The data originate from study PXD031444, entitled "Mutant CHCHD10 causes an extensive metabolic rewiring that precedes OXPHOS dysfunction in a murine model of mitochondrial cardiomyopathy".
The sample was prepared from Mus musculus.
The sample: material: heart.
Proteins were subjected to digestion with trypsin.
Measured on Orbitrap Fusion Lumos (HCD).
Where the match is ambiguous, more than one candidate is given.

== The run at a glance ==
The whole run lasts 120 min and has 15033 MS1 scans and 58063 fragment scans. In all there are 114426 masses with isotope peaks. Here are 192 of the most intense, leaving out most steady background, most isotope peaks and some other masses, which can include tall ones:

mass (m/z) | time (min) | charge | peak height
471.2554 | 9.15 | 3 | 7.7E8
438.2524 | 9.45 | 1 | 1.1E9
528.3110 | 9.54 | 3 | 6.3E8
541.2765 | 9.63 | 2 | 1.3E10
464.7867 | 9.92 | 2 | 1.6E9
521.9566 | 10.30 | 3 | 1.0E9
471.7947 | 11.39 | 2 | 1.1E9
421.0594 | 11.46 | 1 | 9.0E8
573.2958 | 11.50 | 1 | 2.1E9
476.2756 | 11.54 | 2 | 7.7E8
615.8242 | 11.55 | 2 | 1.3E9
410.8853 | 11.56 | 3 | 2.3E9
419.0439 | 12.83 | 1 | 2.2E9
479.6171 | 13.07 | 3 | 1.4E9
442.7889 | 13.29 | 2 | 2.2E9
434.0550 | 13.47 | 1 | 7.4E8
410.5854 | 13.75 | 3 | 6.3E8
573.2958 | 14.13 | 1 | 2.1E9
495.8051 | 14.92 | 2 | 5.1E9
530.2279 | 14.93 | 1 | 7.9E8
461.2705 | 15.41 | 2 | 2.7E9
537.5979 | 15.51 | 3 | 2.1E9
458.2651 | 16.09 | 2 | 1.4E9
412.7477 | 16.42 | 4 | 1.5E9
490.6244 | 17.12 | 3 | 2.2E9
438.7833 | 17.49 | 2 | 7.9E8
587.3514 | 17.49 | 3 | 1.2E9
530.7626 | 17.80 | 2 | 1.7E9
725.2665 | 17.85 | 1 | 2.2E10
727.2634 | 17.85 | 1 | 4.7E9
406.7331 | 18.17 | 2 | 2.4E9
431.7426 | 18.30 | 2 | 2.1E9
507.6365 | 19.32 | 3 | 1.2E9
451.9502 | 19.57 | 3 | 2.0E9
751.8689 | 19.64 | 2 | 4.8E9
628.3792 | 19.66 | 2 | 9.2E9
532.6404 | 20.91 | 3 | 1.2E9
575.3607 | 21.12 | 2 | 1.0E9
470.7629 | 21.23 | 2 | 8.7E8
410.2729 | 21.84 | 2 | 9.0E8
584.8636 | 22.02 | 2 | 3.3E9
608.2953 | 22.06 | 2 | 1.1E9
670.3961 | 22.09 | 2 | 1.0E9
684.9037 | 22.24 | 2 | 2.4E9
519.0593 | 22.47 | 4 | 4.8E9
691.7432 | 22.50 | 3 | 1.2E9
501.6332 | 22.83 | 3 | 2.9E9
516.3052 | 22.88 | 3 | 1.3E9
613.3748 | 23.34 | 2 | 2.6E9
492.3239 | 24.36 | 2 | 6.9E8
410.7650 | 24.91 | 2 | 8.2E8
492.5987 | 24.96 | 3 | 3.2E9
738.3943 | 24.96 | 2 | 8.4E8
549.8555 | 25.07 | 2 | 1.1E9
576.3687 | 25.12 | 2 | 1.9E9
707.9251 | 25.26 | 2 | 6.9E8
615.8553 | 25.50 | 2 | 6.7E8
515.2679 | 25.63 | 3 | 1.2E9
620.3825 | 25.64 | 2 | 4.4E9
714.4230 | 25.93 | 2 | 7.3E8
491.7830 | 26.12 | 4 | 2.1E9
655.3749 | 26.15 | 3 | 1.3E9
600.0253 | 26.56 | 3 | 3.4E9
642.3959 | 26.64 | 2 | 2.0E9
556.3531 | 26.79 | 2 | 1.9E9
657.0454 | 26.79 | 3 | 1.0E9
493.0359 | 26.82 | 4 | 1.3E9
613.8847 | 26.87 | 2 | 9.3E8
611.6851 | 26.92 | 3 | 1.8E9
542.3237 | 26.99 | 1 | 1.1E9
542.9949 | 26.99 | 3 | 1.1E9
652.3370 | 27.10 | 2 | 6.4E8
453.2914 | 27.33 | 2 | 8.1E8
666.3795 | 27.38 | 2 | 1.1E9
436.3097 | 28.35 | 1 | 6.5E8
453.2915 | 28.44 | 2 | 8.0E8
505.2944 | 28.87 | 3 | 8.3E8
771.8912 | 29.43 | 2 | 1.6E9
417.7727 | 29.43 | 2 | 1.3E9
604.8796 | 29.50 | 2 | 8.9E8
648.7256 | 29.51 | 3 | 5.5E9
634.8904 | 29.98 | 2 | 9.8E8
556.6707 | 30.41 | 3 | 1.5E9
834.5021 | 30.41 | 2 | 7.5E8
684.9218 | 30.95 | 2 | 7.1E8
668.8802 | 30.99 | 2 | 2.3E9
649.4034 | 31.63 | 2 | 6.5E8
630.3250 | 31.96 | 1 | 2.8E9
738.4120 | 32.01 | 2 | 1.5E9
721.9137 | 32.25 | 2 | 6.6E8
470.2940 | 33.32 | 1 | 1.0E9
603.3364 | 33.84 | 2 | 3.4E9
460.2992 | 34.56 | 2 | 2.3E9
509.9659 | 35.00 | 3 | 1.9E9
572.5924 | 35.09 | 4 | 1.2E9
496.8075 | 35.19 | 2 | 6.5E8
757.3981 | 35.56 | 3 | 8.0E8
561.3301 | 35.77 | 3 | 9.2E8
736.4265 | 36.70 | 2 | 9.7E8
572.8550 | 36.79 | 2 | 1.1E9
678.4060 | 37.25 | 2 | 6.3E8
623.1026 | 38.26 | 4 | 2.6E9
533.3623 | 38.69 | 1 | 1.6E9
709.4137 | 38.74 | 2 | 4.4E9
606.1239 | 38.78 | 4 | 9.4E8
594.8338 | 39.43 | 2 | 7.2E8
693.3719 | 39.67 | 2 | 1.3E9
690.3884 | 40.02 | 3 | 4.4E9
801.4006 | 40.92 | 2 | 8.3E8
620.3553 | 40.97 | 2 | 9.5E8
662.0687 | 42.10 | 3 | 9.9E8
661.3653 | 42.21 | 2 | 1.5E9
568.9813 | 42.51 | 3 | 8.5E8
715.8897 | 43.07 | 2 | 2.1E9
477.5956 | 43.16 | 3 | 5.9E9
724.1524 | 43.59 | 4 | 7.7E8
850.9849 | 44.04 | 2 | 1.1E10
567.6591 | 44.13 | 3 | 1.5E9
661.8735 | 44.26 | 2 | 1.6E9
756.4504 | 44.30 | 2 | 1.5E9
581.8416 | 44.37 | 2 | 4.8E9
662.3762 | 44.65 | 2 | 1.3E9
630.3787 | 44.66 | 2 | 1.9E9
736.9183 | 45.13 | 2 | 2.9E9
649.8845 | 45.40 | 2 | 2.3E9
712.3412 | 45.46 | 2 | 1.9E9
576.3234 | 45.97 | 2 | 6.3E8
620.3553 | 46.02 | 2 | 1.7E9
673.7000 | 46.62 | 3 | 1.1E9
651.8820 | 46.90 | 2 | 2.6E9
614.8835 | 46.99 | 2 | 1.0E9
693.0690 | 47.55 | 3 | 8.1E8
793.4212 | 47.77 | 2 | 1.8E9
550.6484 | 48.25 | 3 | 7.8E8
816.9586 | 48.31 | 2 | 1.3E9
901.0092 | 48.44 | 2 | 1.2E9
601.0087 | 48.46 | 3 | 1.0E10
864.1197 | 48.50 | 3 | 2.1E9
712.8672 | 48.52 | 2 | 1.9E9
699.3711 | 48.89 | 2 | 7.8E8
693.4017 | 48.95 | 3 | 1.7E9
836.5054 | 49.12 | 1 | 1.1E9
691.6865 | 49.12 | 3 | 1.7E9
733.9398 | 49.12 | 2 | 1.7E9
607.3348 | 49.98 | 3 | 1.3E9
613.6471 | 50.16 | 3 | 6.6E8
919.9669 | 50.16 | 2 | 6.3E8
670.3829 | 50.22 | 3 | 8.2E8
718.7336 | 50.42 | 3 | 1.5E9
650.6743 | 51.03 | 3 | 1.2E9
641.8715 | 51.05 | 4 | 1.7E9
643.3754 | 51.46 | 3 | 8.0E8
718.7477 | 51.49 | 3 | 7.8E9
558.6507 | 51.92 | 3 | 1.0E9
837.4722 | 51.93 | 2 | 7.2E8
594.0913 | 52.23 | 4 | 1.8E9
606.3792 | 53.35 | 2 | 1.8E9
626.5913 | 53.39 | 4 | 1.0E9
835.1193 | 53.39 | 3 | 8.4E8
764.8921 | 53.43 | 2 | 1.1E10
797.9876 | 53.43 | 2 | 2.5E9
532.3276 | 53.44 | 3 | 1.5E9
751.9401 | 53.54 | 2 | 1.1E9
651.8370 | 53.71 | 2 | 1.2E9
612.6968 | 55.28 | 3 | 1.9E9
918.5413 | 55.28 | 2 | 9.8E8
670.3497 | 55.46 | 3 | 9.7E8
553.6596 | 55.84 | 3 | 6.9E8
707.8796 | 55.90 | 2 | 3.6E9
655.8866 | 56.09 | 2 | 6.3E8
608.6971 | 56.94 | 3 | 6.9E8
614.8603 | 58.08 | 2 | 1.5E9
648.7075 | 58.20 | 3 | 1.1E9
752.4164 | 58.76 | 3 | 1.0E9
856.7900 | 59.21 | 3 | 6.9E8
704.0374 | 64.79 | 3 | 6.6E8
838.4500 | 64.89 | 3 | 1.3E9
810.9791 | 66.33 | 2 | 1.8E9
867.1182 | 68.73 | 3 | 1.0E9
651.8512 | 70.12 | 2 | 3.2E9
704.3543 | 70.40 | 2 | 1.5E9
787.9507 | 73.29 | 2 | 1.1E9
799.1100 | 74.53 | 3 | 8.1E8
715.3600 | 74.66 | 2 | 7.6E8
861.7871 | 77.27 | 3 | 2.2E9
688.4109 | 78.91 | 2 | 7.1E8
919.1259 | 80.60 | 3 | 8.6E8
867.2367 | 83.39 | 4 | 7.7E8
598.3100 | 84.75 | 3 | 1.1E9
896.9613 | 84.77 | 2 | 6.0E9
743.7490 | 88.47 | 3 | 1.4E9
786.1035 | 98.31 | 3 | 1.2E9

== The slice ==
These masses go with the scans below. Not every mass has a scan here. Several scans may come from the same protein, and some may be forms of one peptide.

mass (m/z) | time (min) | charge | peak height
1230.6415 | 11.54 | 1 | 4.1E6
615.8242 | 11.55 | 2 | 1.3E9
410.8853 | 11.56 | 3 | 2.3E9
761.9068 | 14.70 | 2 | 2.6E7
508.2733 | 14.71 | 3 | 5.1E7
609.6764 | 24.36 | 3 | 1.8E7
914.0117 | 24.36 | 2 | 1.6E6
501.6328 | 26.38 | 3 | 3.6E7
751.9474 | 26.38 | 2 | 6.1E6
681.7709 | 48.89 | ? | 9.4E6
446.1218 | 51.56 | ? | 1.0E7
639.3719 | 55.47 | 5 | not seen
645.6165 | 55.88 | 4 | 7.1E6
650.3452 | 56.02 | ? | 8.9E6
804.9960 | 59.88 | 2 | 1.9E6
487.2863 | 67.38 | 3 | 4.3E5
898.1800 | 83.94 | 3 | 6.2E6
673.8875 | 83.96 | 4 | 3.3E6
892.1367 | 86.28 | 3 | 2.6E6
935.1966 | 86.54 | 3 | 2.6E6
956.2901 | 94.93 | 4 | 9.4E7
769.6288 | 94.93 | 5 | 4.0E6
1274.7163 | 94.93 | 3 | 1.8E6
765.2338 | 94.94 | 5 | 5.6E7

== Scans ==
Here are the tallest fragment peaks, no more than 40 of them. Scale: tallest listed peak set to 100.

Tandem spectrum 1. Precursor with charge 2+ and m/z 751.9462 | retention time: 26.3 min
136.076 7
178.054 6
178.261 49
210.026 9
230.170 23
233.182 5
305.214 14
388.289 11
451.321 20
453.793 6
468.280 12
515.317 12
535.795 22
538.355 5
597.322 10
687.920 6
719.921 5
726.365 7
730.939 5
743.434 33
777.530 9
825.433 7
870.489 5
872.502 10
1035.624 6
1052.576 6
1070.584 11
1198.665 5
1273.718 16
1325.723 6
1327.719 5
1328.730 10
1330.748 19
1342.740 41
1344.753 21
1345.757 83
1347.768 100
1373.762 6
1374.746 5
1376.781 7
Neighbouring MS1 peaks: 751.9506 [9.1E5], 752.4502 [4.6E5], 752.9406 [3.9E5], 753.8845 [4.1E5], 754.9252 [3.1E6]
Peak labels: 743.43 (precursor-NH3++); 451.32 (y1); 305.21 (cleaved tag); 468.28 (b1); 597.32 (b2); 777.53 (y4); 136.08 (imm(Y)); 726.37 (b3); 825.43 (b4); 453.79 (y5++); 1052.58 (b6); 1035.62 (y6)
First choice: (tmtpro)-YEEVARK(tmtpro), probable

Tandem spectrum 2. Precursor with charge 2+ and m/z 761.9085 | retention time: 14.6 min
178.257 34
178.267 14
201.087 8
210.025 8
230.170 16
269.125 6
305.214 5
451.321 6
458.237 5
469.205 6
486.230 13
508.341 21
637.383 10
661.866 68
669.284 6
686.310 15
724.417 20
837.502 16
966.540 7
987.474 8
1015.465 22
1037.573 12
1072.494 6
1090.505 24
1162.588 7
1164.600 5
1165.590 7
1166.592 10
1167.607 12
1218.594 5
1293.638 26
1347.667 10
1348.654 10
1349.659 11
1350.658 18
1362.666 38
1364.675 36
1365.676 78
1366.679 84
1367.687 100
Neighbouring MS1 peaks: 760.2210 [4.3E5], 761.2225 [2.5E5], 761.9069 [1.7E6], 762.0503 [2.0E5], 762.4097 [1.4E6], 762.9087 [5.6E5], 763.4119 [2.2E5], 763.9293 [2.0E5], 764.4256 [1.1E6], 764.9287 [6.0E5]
Peak labels: 661.87 (y9++); 1015.47 (b9); 508.34 (y2); 724.42 (y4); 837.50 (y5); 686.31 (b6); 486.23 (b4); 1037.57 (y7); 637.38 (y3); 987.47 (a9); 201.09 (b2); 966.54 (y6); 451.32 (y1); 669.28 (b6-NH3); 1072.49 (b10); 469.21 (b4-NH3); 305.21 (cleaved tag); 458.24 (a4)
First choice: AEERAELSEGK(tmtpro), confident

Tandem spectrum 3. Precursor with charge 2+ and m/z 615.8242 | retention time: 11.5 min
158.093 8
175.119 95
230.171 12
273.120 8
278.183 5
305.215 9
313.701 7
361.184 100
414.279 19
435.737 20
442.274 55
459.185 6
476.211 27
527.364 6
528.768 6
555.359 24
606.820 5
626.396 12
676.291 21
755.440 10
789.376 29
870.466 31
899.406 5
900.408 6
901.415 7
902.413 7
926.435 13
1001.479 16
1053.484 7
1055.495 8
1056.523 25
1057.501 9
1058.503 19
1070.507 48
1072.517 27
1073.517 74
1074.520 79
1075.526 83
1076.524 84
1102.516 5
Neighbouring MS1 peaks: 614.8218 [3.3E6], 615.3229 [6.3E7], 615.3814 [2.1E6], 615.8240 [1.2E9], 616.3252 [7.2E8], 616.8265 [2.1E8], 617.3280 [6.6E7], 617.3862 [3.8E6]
Peak labels: 361.18 (y3); 175.12 (y1); 442.27 (b1); 870.47 (b5); 789.38 (y7); 476.21 (y4); 1056.52 (b7); 555.36 (b2); 676.29 (y6); 435.74 (b5++); 414.28 (a1); 626.40 (b3); 755.44 (b4); 305.22 (cleaved tag); 273.12 (y2-NH3); 158.09 (y1-NH3); 528.77 (b7++); 527.36 (a2); 459.19 (y4-NH3); 606.82 (precursor-H2O++)
First choice: (tmtpro)-HIAEDADR, confident

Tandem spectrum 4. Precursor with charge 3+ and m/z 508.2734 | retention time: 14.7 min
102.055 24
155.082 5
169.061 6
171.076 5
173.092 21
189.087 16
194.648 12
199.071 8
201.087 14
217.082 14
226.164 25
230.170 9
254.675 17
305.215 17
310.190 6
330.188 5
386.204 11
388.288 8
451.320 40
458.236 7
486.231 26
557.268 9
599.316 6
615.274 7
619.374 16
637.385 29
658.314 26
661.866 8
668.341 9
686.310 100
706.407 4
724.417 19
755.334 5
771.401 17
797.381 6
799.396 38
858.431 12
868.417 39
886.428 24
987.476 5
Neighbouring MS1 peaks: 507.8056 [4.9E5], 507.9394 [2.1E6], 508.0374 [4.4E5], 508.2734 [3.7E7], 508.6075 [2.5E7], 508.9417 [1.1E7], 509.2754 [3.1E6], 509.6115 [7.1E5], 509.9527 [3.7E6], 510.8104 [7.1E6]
Same neutral mass as scan 2, in a different charge state and at about the same time. Shared peaks include that scan's b2, b4, b6, y1, y3, y4 and y9++.
Peak labels: 686.31 (b6); 451.32 (y1); 868.42 (b8-H2O); 799.40 (b7); 637.39 (y3); 486.23 (b4); 658.31 (a6); 226.16 (y1++); 102.06 (imm(E)); 886.43 (b8); 173.09 (a2); 724.42 (y4); 771.40 (a7); 254.68 (y2++); 305.22 (cleaved tag); 189.09 (int(SE-CO)); 619.37 (y3-H2O); 201.09 (b2); 217.08 (int(SE)); 858.43 (a8); 557.27 (b5); 661.87 (y9++); 199.07 (int(SE-H2O)); 458.24 (a4); 310.19 (y3-H2O++); 706.41 (y4-H2O)
First choice: AEERAELSEGK(tmtpro), confident

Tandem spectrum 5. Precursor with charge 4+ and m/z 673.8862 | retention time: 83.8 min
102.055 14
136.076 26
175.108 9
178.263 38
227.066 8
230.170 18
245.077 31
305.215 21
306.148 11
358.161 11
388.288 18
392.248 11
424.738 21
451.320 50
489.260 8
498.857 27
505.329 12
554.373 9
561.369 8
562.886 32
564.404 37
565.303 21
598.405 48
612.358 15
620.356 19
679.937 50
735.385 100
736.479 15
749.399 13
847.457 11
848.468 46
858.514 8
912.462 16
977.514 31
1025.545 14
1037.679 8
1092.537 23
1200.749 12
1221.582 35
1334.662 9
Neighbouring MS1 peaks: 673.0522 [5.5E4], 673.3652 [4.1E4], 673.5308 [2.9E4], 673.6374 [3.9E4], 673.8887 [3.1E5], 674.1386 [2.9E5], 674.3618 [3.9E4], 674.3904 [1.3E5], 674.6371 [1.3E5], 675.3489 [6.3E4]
Peak labels: 735.39 (b4); 679.94 (y6++); 451.32 (y1); 598.41 (y5++); 848.47 (b5); 564.40 (y2); 1221.58 (b8); 562.89 (y4++); 245.08 (int(ED)); 977.51 (b6); 498.86 (y3++); 136.08 (imm(Y)); 1092.54 (b7); 305.22 (cleaved tag); 620.36 (b3); 736.48 (y7++); 102.06 (imm(E)); 505.33 (b2); 392.25 (b1); 358.16 (int(DLE)); 554.37 (y4-NH3++); 1334.66 (b9); 561.37 (int(QK(tmtpro))); 858.51 (y9++); 227.07 (int(ED-H2O))
First choice: (tmtpro)-SIDDLEDELYAQK(tmtpro)LK(tmtpro), confident

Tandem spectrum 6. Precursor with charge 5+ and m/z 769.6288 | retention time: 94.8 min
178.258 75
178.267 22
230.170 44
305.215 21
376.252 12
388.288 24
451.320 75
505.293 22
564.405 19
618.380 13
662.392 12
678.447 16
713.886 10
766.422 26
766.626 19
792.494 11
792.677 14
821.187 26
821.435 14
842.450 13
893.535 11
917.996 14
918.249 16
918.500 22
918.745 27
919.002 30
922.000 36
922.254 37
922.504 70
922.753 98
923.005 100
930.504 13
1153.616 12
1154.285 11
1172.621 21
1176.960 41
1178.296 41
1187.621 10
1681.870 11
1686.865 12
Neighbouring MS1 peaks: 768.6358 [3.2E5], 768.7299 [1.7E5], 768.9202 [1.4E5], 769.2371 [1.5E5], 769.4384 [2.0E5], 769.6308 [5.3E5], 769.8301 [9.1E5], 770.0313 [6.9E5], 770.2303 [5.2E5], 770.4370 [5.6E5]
Peak labels: 451.32 (y1); 505.29 (b2); 305.22 (cleaved tag); 564.41 (y2); 678.45 (y3); 618.38 (b3); 842.45 (b10++); 376.25 (b1); 662.39 (b7++); 792.49 (y4); 893.54 (y5)
First choice: (tmtpro)-AELSEGK(tmtpro)C(cam)AELEEELK(tmtpro)TVTNNLK(tmtpro) and a sodium ion in place of a proton (+21.982 Da), position not fixed by the fragments, possible

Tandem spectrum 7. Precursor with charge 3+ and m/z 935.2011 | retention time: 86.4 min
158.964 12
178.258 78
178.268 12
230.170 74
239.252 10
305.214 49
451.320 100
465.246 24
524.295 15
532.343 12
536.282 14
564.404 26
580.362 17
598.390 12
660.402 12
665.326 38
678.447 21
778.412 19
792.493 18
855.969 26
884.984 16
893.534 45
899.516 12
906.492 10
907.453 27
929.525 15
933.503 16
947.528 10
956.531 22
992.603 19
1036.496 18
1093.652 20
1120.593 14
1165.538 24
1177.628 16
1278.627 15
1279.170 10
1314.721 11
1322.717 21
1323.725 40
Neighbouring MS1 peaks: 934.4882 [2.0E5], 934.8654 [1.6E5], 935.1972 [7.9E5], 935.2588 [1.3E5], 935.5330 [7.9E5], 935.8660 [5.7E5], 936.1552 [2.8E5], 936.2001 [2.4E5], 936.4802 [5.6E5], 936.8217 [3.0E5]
Peak labels: 451.32 (y1); 305.21 (cleaved tag); 893.53 (y5); 665.33 (b3); 907.45 (b5); 564.40 (y2); 855.97 (b9++); 465.25 (b1); 1165.54 (b7); 678.45 (y3); 1093.65 (y7); 778.41 (b4); 992.60 (y6); 792.49 (y4); 1036.50 (b6); 929.53 (precursor-NH3+++); 1278.63 (b8); 1120.59 (b14++); 536.28 (b2); 906.49 (b10++)
First choice: (tmtpro)-C(cam)AELEEELK(tmtpro)TVTNNLK(tmtpro), probable

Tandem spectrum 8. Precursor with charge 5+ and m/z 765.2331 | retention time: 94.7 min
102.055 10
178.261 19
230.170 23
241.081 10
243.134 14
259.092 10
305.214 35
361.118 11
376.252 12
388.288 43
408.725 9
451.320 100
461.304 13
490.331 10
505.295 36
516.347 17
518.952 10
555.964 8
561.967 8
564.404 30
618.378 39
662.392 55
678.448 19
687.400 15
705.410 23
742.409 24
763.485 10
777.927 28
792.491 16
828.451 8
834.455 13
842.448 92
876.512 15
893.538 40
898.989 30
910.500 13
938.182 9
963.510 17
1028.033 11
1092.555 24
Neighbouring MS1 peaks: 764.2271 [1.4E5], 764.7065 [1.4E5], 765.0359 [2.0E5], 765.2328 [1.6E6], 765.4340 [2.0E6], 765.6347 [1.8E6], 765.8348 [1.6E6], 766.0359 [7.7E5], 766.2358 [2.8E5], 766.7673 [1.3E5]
Against scan 7, this peptide measures about 1018.55 Da heavier. Shared peaks include that scan's y1, y2, y3, y4 and y5.
Peak labels: 451.32 (y1); 842.45 (b10++); 662.39 (b7++); 893.54 (y5); 618.38 (b3); 505.30 (b2); 305.21 (cleaved tag); 898.99 (b11++); 564.40 (y2); 777.93 (b9++); 742.41 (b8++); 1092.56 (b14++); 705.41 (b4); 678.45 (y3); 963.51 (b12++); 792.49 (y4); 687.40 (b4-H2O); 876.51 (y5-NH3); 243.13 (int(EL)); 910.50 (b16+++); 834.46 (b5); 376.25 (b1); 361.12 (int(C(cam)AE)); 1028.03 (b13++); 763.49 (y8++); 241.08 (int(EE-H2O)); 102.06 (imm(E)); 259.09 (int(EE)); 490.33 (int(GK(tmtpro)))
First choice: (tmtpro)-AELSEGK(tmtpro)C(cam)AELEEELK(tmtpro)TVTNNLK(tmtpro), confident

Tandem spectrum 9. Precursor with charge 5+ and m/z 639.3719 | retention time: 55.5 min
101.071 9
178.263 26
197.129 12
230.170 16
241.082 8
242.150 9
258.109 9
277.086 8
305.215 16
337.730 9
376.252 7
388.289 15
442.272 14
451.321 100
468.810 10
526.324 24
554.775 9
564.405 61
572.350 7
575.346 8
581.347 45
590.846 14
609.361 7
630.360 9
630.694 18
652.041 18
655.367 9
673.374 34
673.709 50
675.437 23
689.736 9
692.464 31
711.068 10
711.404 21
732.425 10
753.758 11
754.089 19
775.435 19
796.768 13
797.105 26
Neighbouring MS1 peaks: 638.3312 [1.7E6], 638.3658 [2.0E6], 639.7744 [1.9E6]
Peak labels: 451.32 (y1); 564.41 (y2); 673.71 (b9+++ iso1); 581.35 (b7+++); 673.37 (b9+++); 692.46 (y3); 797.11 (b12+++ iso1); 526.32 (b4++); 675.44 (y3-NH3); 711.40 (b10+++ iso1); 754.09 (b11+++ iso1); 630.69 (b8+++ iso1); 305.22 (cleaved tag); 590.85 (b5++); 796.77 (b12+++); 753.76 (b11+++); 711.07 (b10+++); 468.81 (b3++); 101.07 (imm(Q)); 242.15 (int(IQ)); 655.37 (b6++); 258.11 (int(QE)); 630.36 (b8+++); 277.09 (int(M(ox)E)); 376.25 (b1)
First choice: (tmtpro)-AQK(tmtpro)DEEK(tmtpro)M(ox)EIQEIQLK(tmtpro), confident

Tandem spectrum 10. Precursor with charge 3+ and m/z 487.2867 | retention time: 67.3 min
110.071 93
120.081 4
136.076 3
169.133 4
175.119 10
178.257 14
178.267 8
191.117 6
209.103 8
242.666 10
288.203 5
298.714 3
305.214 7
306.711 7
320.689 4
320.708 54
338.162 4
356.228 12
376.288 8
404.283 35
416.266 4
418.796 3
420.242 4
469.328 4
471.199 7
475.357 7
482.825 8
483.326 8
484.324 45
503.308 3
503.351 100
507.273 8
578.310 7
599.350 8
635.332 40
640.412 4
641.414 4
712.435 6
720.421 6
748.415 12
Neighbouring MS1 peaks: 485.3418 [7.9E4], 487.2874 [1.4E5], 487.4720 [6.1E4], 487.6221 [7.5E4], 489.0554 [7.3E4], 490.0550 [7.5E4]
Peak labels: 484.32 (y4); 635.33 (b4); 748.42 (b5); 242.67 (y4++); 175.12 (y1); 599.35 (y5); 507.27 (b2); 305.21 (cleaved tag); 578.31 (b3); 720.42 (a5); 712.44 (y6); 288.20 (y2); 420.24 (b1)
First choice: (tmtpro)-DSAGLLDPVLR, confident

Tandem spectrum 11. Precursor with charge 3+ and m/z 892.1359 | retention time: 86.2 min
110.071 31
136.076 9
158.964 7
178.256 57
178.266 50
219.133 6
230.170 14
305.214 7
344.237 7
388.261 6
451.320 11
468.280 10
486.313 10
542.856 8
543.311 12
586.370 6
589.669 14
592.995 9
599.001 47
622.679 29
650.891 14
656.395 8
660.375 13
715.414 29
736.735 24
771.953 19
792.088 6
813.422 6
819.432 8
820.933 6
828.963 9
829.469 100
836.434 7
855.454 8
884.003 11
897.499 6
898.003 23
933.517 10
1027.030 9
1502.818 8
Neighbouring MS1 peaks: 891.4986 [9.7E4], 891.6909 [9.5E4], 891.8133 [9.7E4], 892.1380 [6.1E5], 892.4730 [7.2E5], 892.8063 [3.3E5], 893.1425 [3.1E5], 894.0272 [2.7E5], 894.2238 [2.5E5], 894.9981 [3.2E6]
Peak labels: 829.47 (b9++); 110.07 (imm(H)); 715.41 (b7++); 898.00 (b10++); 771.95 (b8++); 650.89 (b6++); 468.28 (b1); 486.31 (b3++); 933.52 (b11++); 136.08 (imm(Y)); 542.86 (b4++); 305.21 (cleaved tag); 586.37 (b5++); 219.13 (y2)
First choice: (tmtpro)-YK(tmtpro)AISEELDHALNDM(ox)TSI, confident

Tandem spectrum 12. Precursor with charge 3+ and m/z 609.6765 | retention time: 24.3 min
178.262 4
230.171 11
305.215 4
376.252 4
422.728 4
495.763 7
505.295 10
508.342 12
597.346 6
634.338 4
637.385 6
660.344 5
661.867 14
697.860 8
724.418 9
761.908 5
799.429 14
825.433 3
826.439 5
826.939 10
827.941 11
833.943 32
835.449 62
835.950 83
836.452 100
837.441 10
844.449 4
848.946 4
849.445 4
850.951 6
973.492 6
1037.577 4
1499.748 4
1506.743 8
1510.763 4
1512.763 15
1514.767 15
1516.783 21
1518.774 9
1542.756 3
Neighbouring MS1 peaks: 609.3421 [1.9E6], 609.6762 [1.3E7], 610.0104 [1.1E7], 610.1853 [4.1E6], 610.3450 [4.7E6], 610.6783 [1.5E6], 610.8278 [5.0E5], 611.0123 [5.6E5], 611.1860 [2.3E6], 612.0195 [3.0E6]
Relative to scan 2, this peptide measures about 304.21 Da heavier. Recurring here: scan 2's y2, y3, y4, y7 and y9++. Moved by the same mass: scan 2's b2 to 505.30.
Peak labels: 661.87 (y9++); 508.34 (y2); 505.30 (b2); 724.42 (y4); 495.76 (b6++); 973.49 (b6-NH3); 637.39 (y3); 597.35 (y8++); 660.34 (b9++); 422.73 (b5-NH3++); 305.22 (cleaved tag); 634.34 (b3); 844.45 (b5-NH3); 376.25 (b1); 1037.58 (y7)
First choice: (tmtpro)-AEERAELSEGK(tmtpro), confident

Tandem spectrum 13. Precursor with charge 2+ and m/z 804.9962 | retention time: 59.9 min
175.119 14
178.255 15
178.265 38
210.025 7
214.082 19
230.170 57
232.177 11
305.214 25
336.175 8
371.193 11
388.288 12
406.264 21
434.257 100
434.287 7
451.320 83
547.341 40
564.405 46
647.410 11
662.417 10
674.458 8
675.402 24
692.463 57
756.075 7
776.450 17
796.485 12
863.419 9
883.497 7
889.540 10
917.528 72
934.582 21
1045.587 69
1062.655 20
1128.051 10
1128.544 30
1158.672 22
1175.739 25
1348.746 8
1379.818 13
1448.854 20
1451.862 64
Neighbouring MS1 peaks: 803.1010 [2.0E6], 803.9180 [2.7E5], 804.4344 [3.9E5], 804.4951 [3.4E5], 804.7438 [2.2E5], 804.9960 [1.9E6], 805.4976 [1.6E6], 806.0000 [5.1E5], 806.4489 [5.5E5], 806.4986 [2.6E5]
Peak labels: 434.26 (b1); 451.32 (y1); 917.53 (b5); 1045.59 (b6); 692.46 (y3); 564.41 (y2); 547.34 (b2); 1175.74 (y7); 305.21 (cleaved tag); 675.40 (b3); 1158.67 (b7); 934.58 (y5); 406.26 (a1); 1062.66 (y6); 796.49 (precursor-NH3++); 647.41 (a3); 371.19 (int(LQE)); 674.46 (y3-H2O)
First choice: (tmtpro)-ELQEIQLK(tmtpro), possible; (tmtpro)-EIQEIQLK(tmtpro), possible
These differ only by I and L, which have the same mass.

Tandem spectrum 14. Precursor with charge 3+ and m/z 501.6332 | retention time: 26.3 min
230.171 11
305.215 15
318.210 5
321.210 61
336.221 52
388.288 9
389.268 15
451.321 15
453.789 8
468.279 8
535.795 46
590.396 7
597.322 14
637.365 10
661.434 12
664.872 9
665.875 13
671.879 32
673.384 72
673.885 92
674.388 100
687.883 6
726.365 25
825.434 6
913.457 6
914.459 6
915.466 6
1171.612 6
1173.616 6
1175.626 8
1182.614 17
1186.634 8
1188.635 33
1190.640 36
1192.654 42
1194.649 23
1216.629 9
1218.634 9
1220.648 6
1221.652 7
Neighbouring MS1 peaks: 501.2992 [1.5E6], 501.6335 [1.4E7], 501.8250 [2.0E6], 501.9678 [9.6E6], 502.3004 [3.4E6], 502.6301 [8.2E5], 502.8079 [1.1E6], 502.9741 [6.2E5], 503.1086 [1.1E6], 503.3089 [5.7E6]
Same neutral mass as scan 1, in a different charge state and at about the same time. The peaks in common include scan 1's b1, b2, b3, b4, y1 and y5++.
Peak labels: 726.37 (b3); 451.32 (y1); 305.22 (cleaved tag); 389.27 (y4++); 597.32 (b2); 661.43 (y3-NH3); 453.79 (y5++); 468.28 (b1); 590.40 (y2-NH3); 825.43 (b4)
First choice: (tmtpro)-YEEVARK(tmtpro), probable

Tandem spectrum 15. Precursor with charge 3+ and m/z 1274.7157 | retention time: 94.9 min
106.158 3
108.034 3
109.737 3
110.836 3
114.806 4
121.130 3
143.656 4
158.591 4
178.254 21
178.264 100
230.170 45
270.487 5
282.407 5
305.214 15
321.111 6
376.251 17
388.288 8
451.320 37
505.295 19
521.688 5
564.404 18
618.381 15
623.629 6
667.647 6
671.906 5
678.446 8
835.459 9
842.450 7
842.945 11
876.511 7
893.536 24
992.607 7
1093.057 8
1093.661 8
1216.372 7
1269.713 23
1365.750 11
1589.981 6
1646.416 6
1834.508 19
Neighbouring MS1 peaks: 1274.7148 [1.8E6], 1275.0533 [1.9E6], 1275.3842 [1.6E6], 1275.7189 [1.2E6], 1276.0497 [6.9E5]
The same neutral mass as scan 8, in a different charge state and at about the same time. Recurring here: scan 8's b1, b2, b3, b10++, y1, y2, y3 and y5.
Peak labels: 451.32 (y1); 893.54 (y5); 505.30 (b2); 564.40 (y2); 376.25 (b1); 618.38 (b3); 305.21 (cleaved tag); 842.95 (b10++ iso1); 678.45 (y3); 1093.66 (y7); 876.51 (y5-NH3); 992.61 (y6); 842.45 (b10++)
First choice: (tmtpro)-AELSEGK(tmtpro)C(cam)AELEEELK(tmtpro)TVTNNLK(tmtpro), probable

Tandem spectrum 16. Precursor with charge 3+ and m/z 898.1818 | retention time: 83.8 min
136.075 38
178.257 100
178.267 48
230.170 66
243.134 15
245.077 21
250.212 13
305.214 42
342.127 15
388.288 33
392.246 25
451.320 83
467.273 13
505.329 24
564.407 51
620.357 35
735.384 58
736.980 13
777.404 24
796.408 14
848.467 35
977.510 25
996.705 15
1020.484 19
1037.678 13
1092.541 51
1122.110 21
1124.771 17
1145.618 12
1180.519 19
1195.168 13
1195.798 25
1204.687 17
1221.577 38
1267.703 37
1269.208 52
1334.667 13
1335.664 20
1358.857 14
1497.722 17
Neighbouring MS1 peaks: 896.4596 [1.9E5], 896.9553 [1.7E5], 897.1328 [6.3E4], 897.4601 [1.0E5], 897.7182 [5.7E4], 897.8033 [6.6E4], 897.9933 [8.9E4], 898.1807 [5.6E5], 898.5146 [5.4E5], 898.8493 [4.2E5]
Same neutral mass as scan 5, in a different charge state and at about the same time. Recurring here: that scan's b4, b5, b6, b7, b8, b9, y1 and y2.
Peak labels: 451.32 (y1); 735.38 (b4); 1092.54 (b7); 564.41 (y2); 305.21 (cleaved tag); 136.08 (imm(Y)); 1221.58 (b8); 848.47 (b5); 620.36 (b3); 392.25 (b1); 1195.80 (y5); 977.51 (b6); 505.33 (b2); 245.08 (int(ED)); 1335.66 (b9 iso1); 1497.72 (b10); 1124.77 (y4); 243.13 (int(LE)); 996.71 (y3); 1358.86 (y6); 1334.67 (b9)
First choice: (tmtpro)-SIDDLEDELYAQK(tmtpro)LK(tmtpro), confident

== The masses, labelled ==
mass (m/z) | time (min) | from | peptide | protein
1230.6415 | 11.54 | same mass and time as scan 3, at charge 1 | (tmtpro)-HIAEDADR | Tpm1
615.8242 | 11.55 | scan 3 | (tmtpro)-HIAEDADR | Tpm1
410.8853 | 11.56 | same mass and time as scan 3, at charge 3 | (tmtpro)-HIAEDADR | Tpm1
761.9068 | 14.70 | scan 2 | AEERAELSEGK(tmtpro) | Tpm1
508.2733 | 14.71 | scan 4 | AEERAELSEGK(tmtpro) | Tpm1
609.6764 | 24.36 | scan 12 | (tmtpro)-AEERAELSEGK(tmtpro) | Tpm1
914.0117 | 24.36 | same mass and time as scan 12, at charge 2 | (tmtpro)-AEERAELSEGK(tmtpro) | Tpm1
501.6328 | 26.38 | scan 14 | (tmtpro)-YEEVARK(tmtpro) | Tpm1 (or a close relative)
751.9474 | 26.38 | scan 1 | (tmtpro)-YEEVARK(tmtpro) | Tpm1 (or a close relative)
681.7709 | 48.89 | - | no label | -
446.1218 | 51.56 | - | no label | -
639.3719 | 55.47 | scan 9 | (tmtpro)-AQK(tmtpro)DEEK(tmtpro)M(ox)EIQEIQLK(tmtpro) | Tpm1
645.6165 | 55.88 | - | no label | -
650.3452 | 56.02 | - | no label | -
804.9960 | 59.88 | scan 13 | (tmtpro)-ELQEIQLK(tmtpro) (I or L uncertain) | Tpm1 (or a close relative)
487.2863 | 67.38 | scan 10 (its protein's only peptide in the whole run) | (tmtpro)-DSAGLLDPVLR | Mrpl4 (rests on one peptide)
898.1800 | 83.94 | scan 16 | (tmtpro)-SIDDLEDELYAQK(tmtpro)LK(tmtpro) | Tpm1
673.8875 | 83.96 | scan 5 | (tmtpro)-SIDDLEDELYAQK(tmtpro)LK(tmtpro) | Tpm1
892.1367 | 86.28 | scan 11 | (tmtpro)-YK(tmtpro)AISEELDHALNDM(ox)TSI | Tpm1
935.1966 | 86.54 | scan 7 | (tmtpro)-C(cam)AELEEELK(tmtpro)TVTNNLK(tmtpro) | Tpm1
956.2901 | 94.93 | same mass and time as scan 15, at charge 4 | (tmtpro)-AELSEGK(tmtpro)C(cam)AELEEELK(tmtpro)TVTNNLK(tmtpro) | Tpm1
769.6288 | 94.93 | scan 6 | (tmtpro)-AELSEGK(tmtpro)C(cam)AELEEELK(tmtpro)TVTNNLK(tmtpro), carrying a sodium ion in place of a proton (+21.982 Da) at an undetermined site (only a guess) | Tpm1, if the peptide is right
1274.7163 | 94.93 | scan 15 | (tmtpro)-AELSEGK(tmtpro)C(cam)AELEEELK(tmtpro)TVTNNLK(tmtpro) | Tpm1
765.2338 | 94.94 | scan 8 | (tmtpro)-AELSEGK(tmtpro)C(cam)AELEEELK(tmtpro)TVTNNLK(tmtpro) | Tpm1

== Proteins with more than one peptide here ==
- Scans 1, 2, 3, 4, 5, 7, 8, 9, 11, 12, 13, 14, 15 and 16: 9 peptides of Tropomyosin alpha-1 chain (Tpm1, P58771). These scans cover residues 134-149, 153-160, 162-168, 179-205 and 252-284 of its 284 residues. 2 of the peptides could also come from a close relative. Scan 6 may belong here too.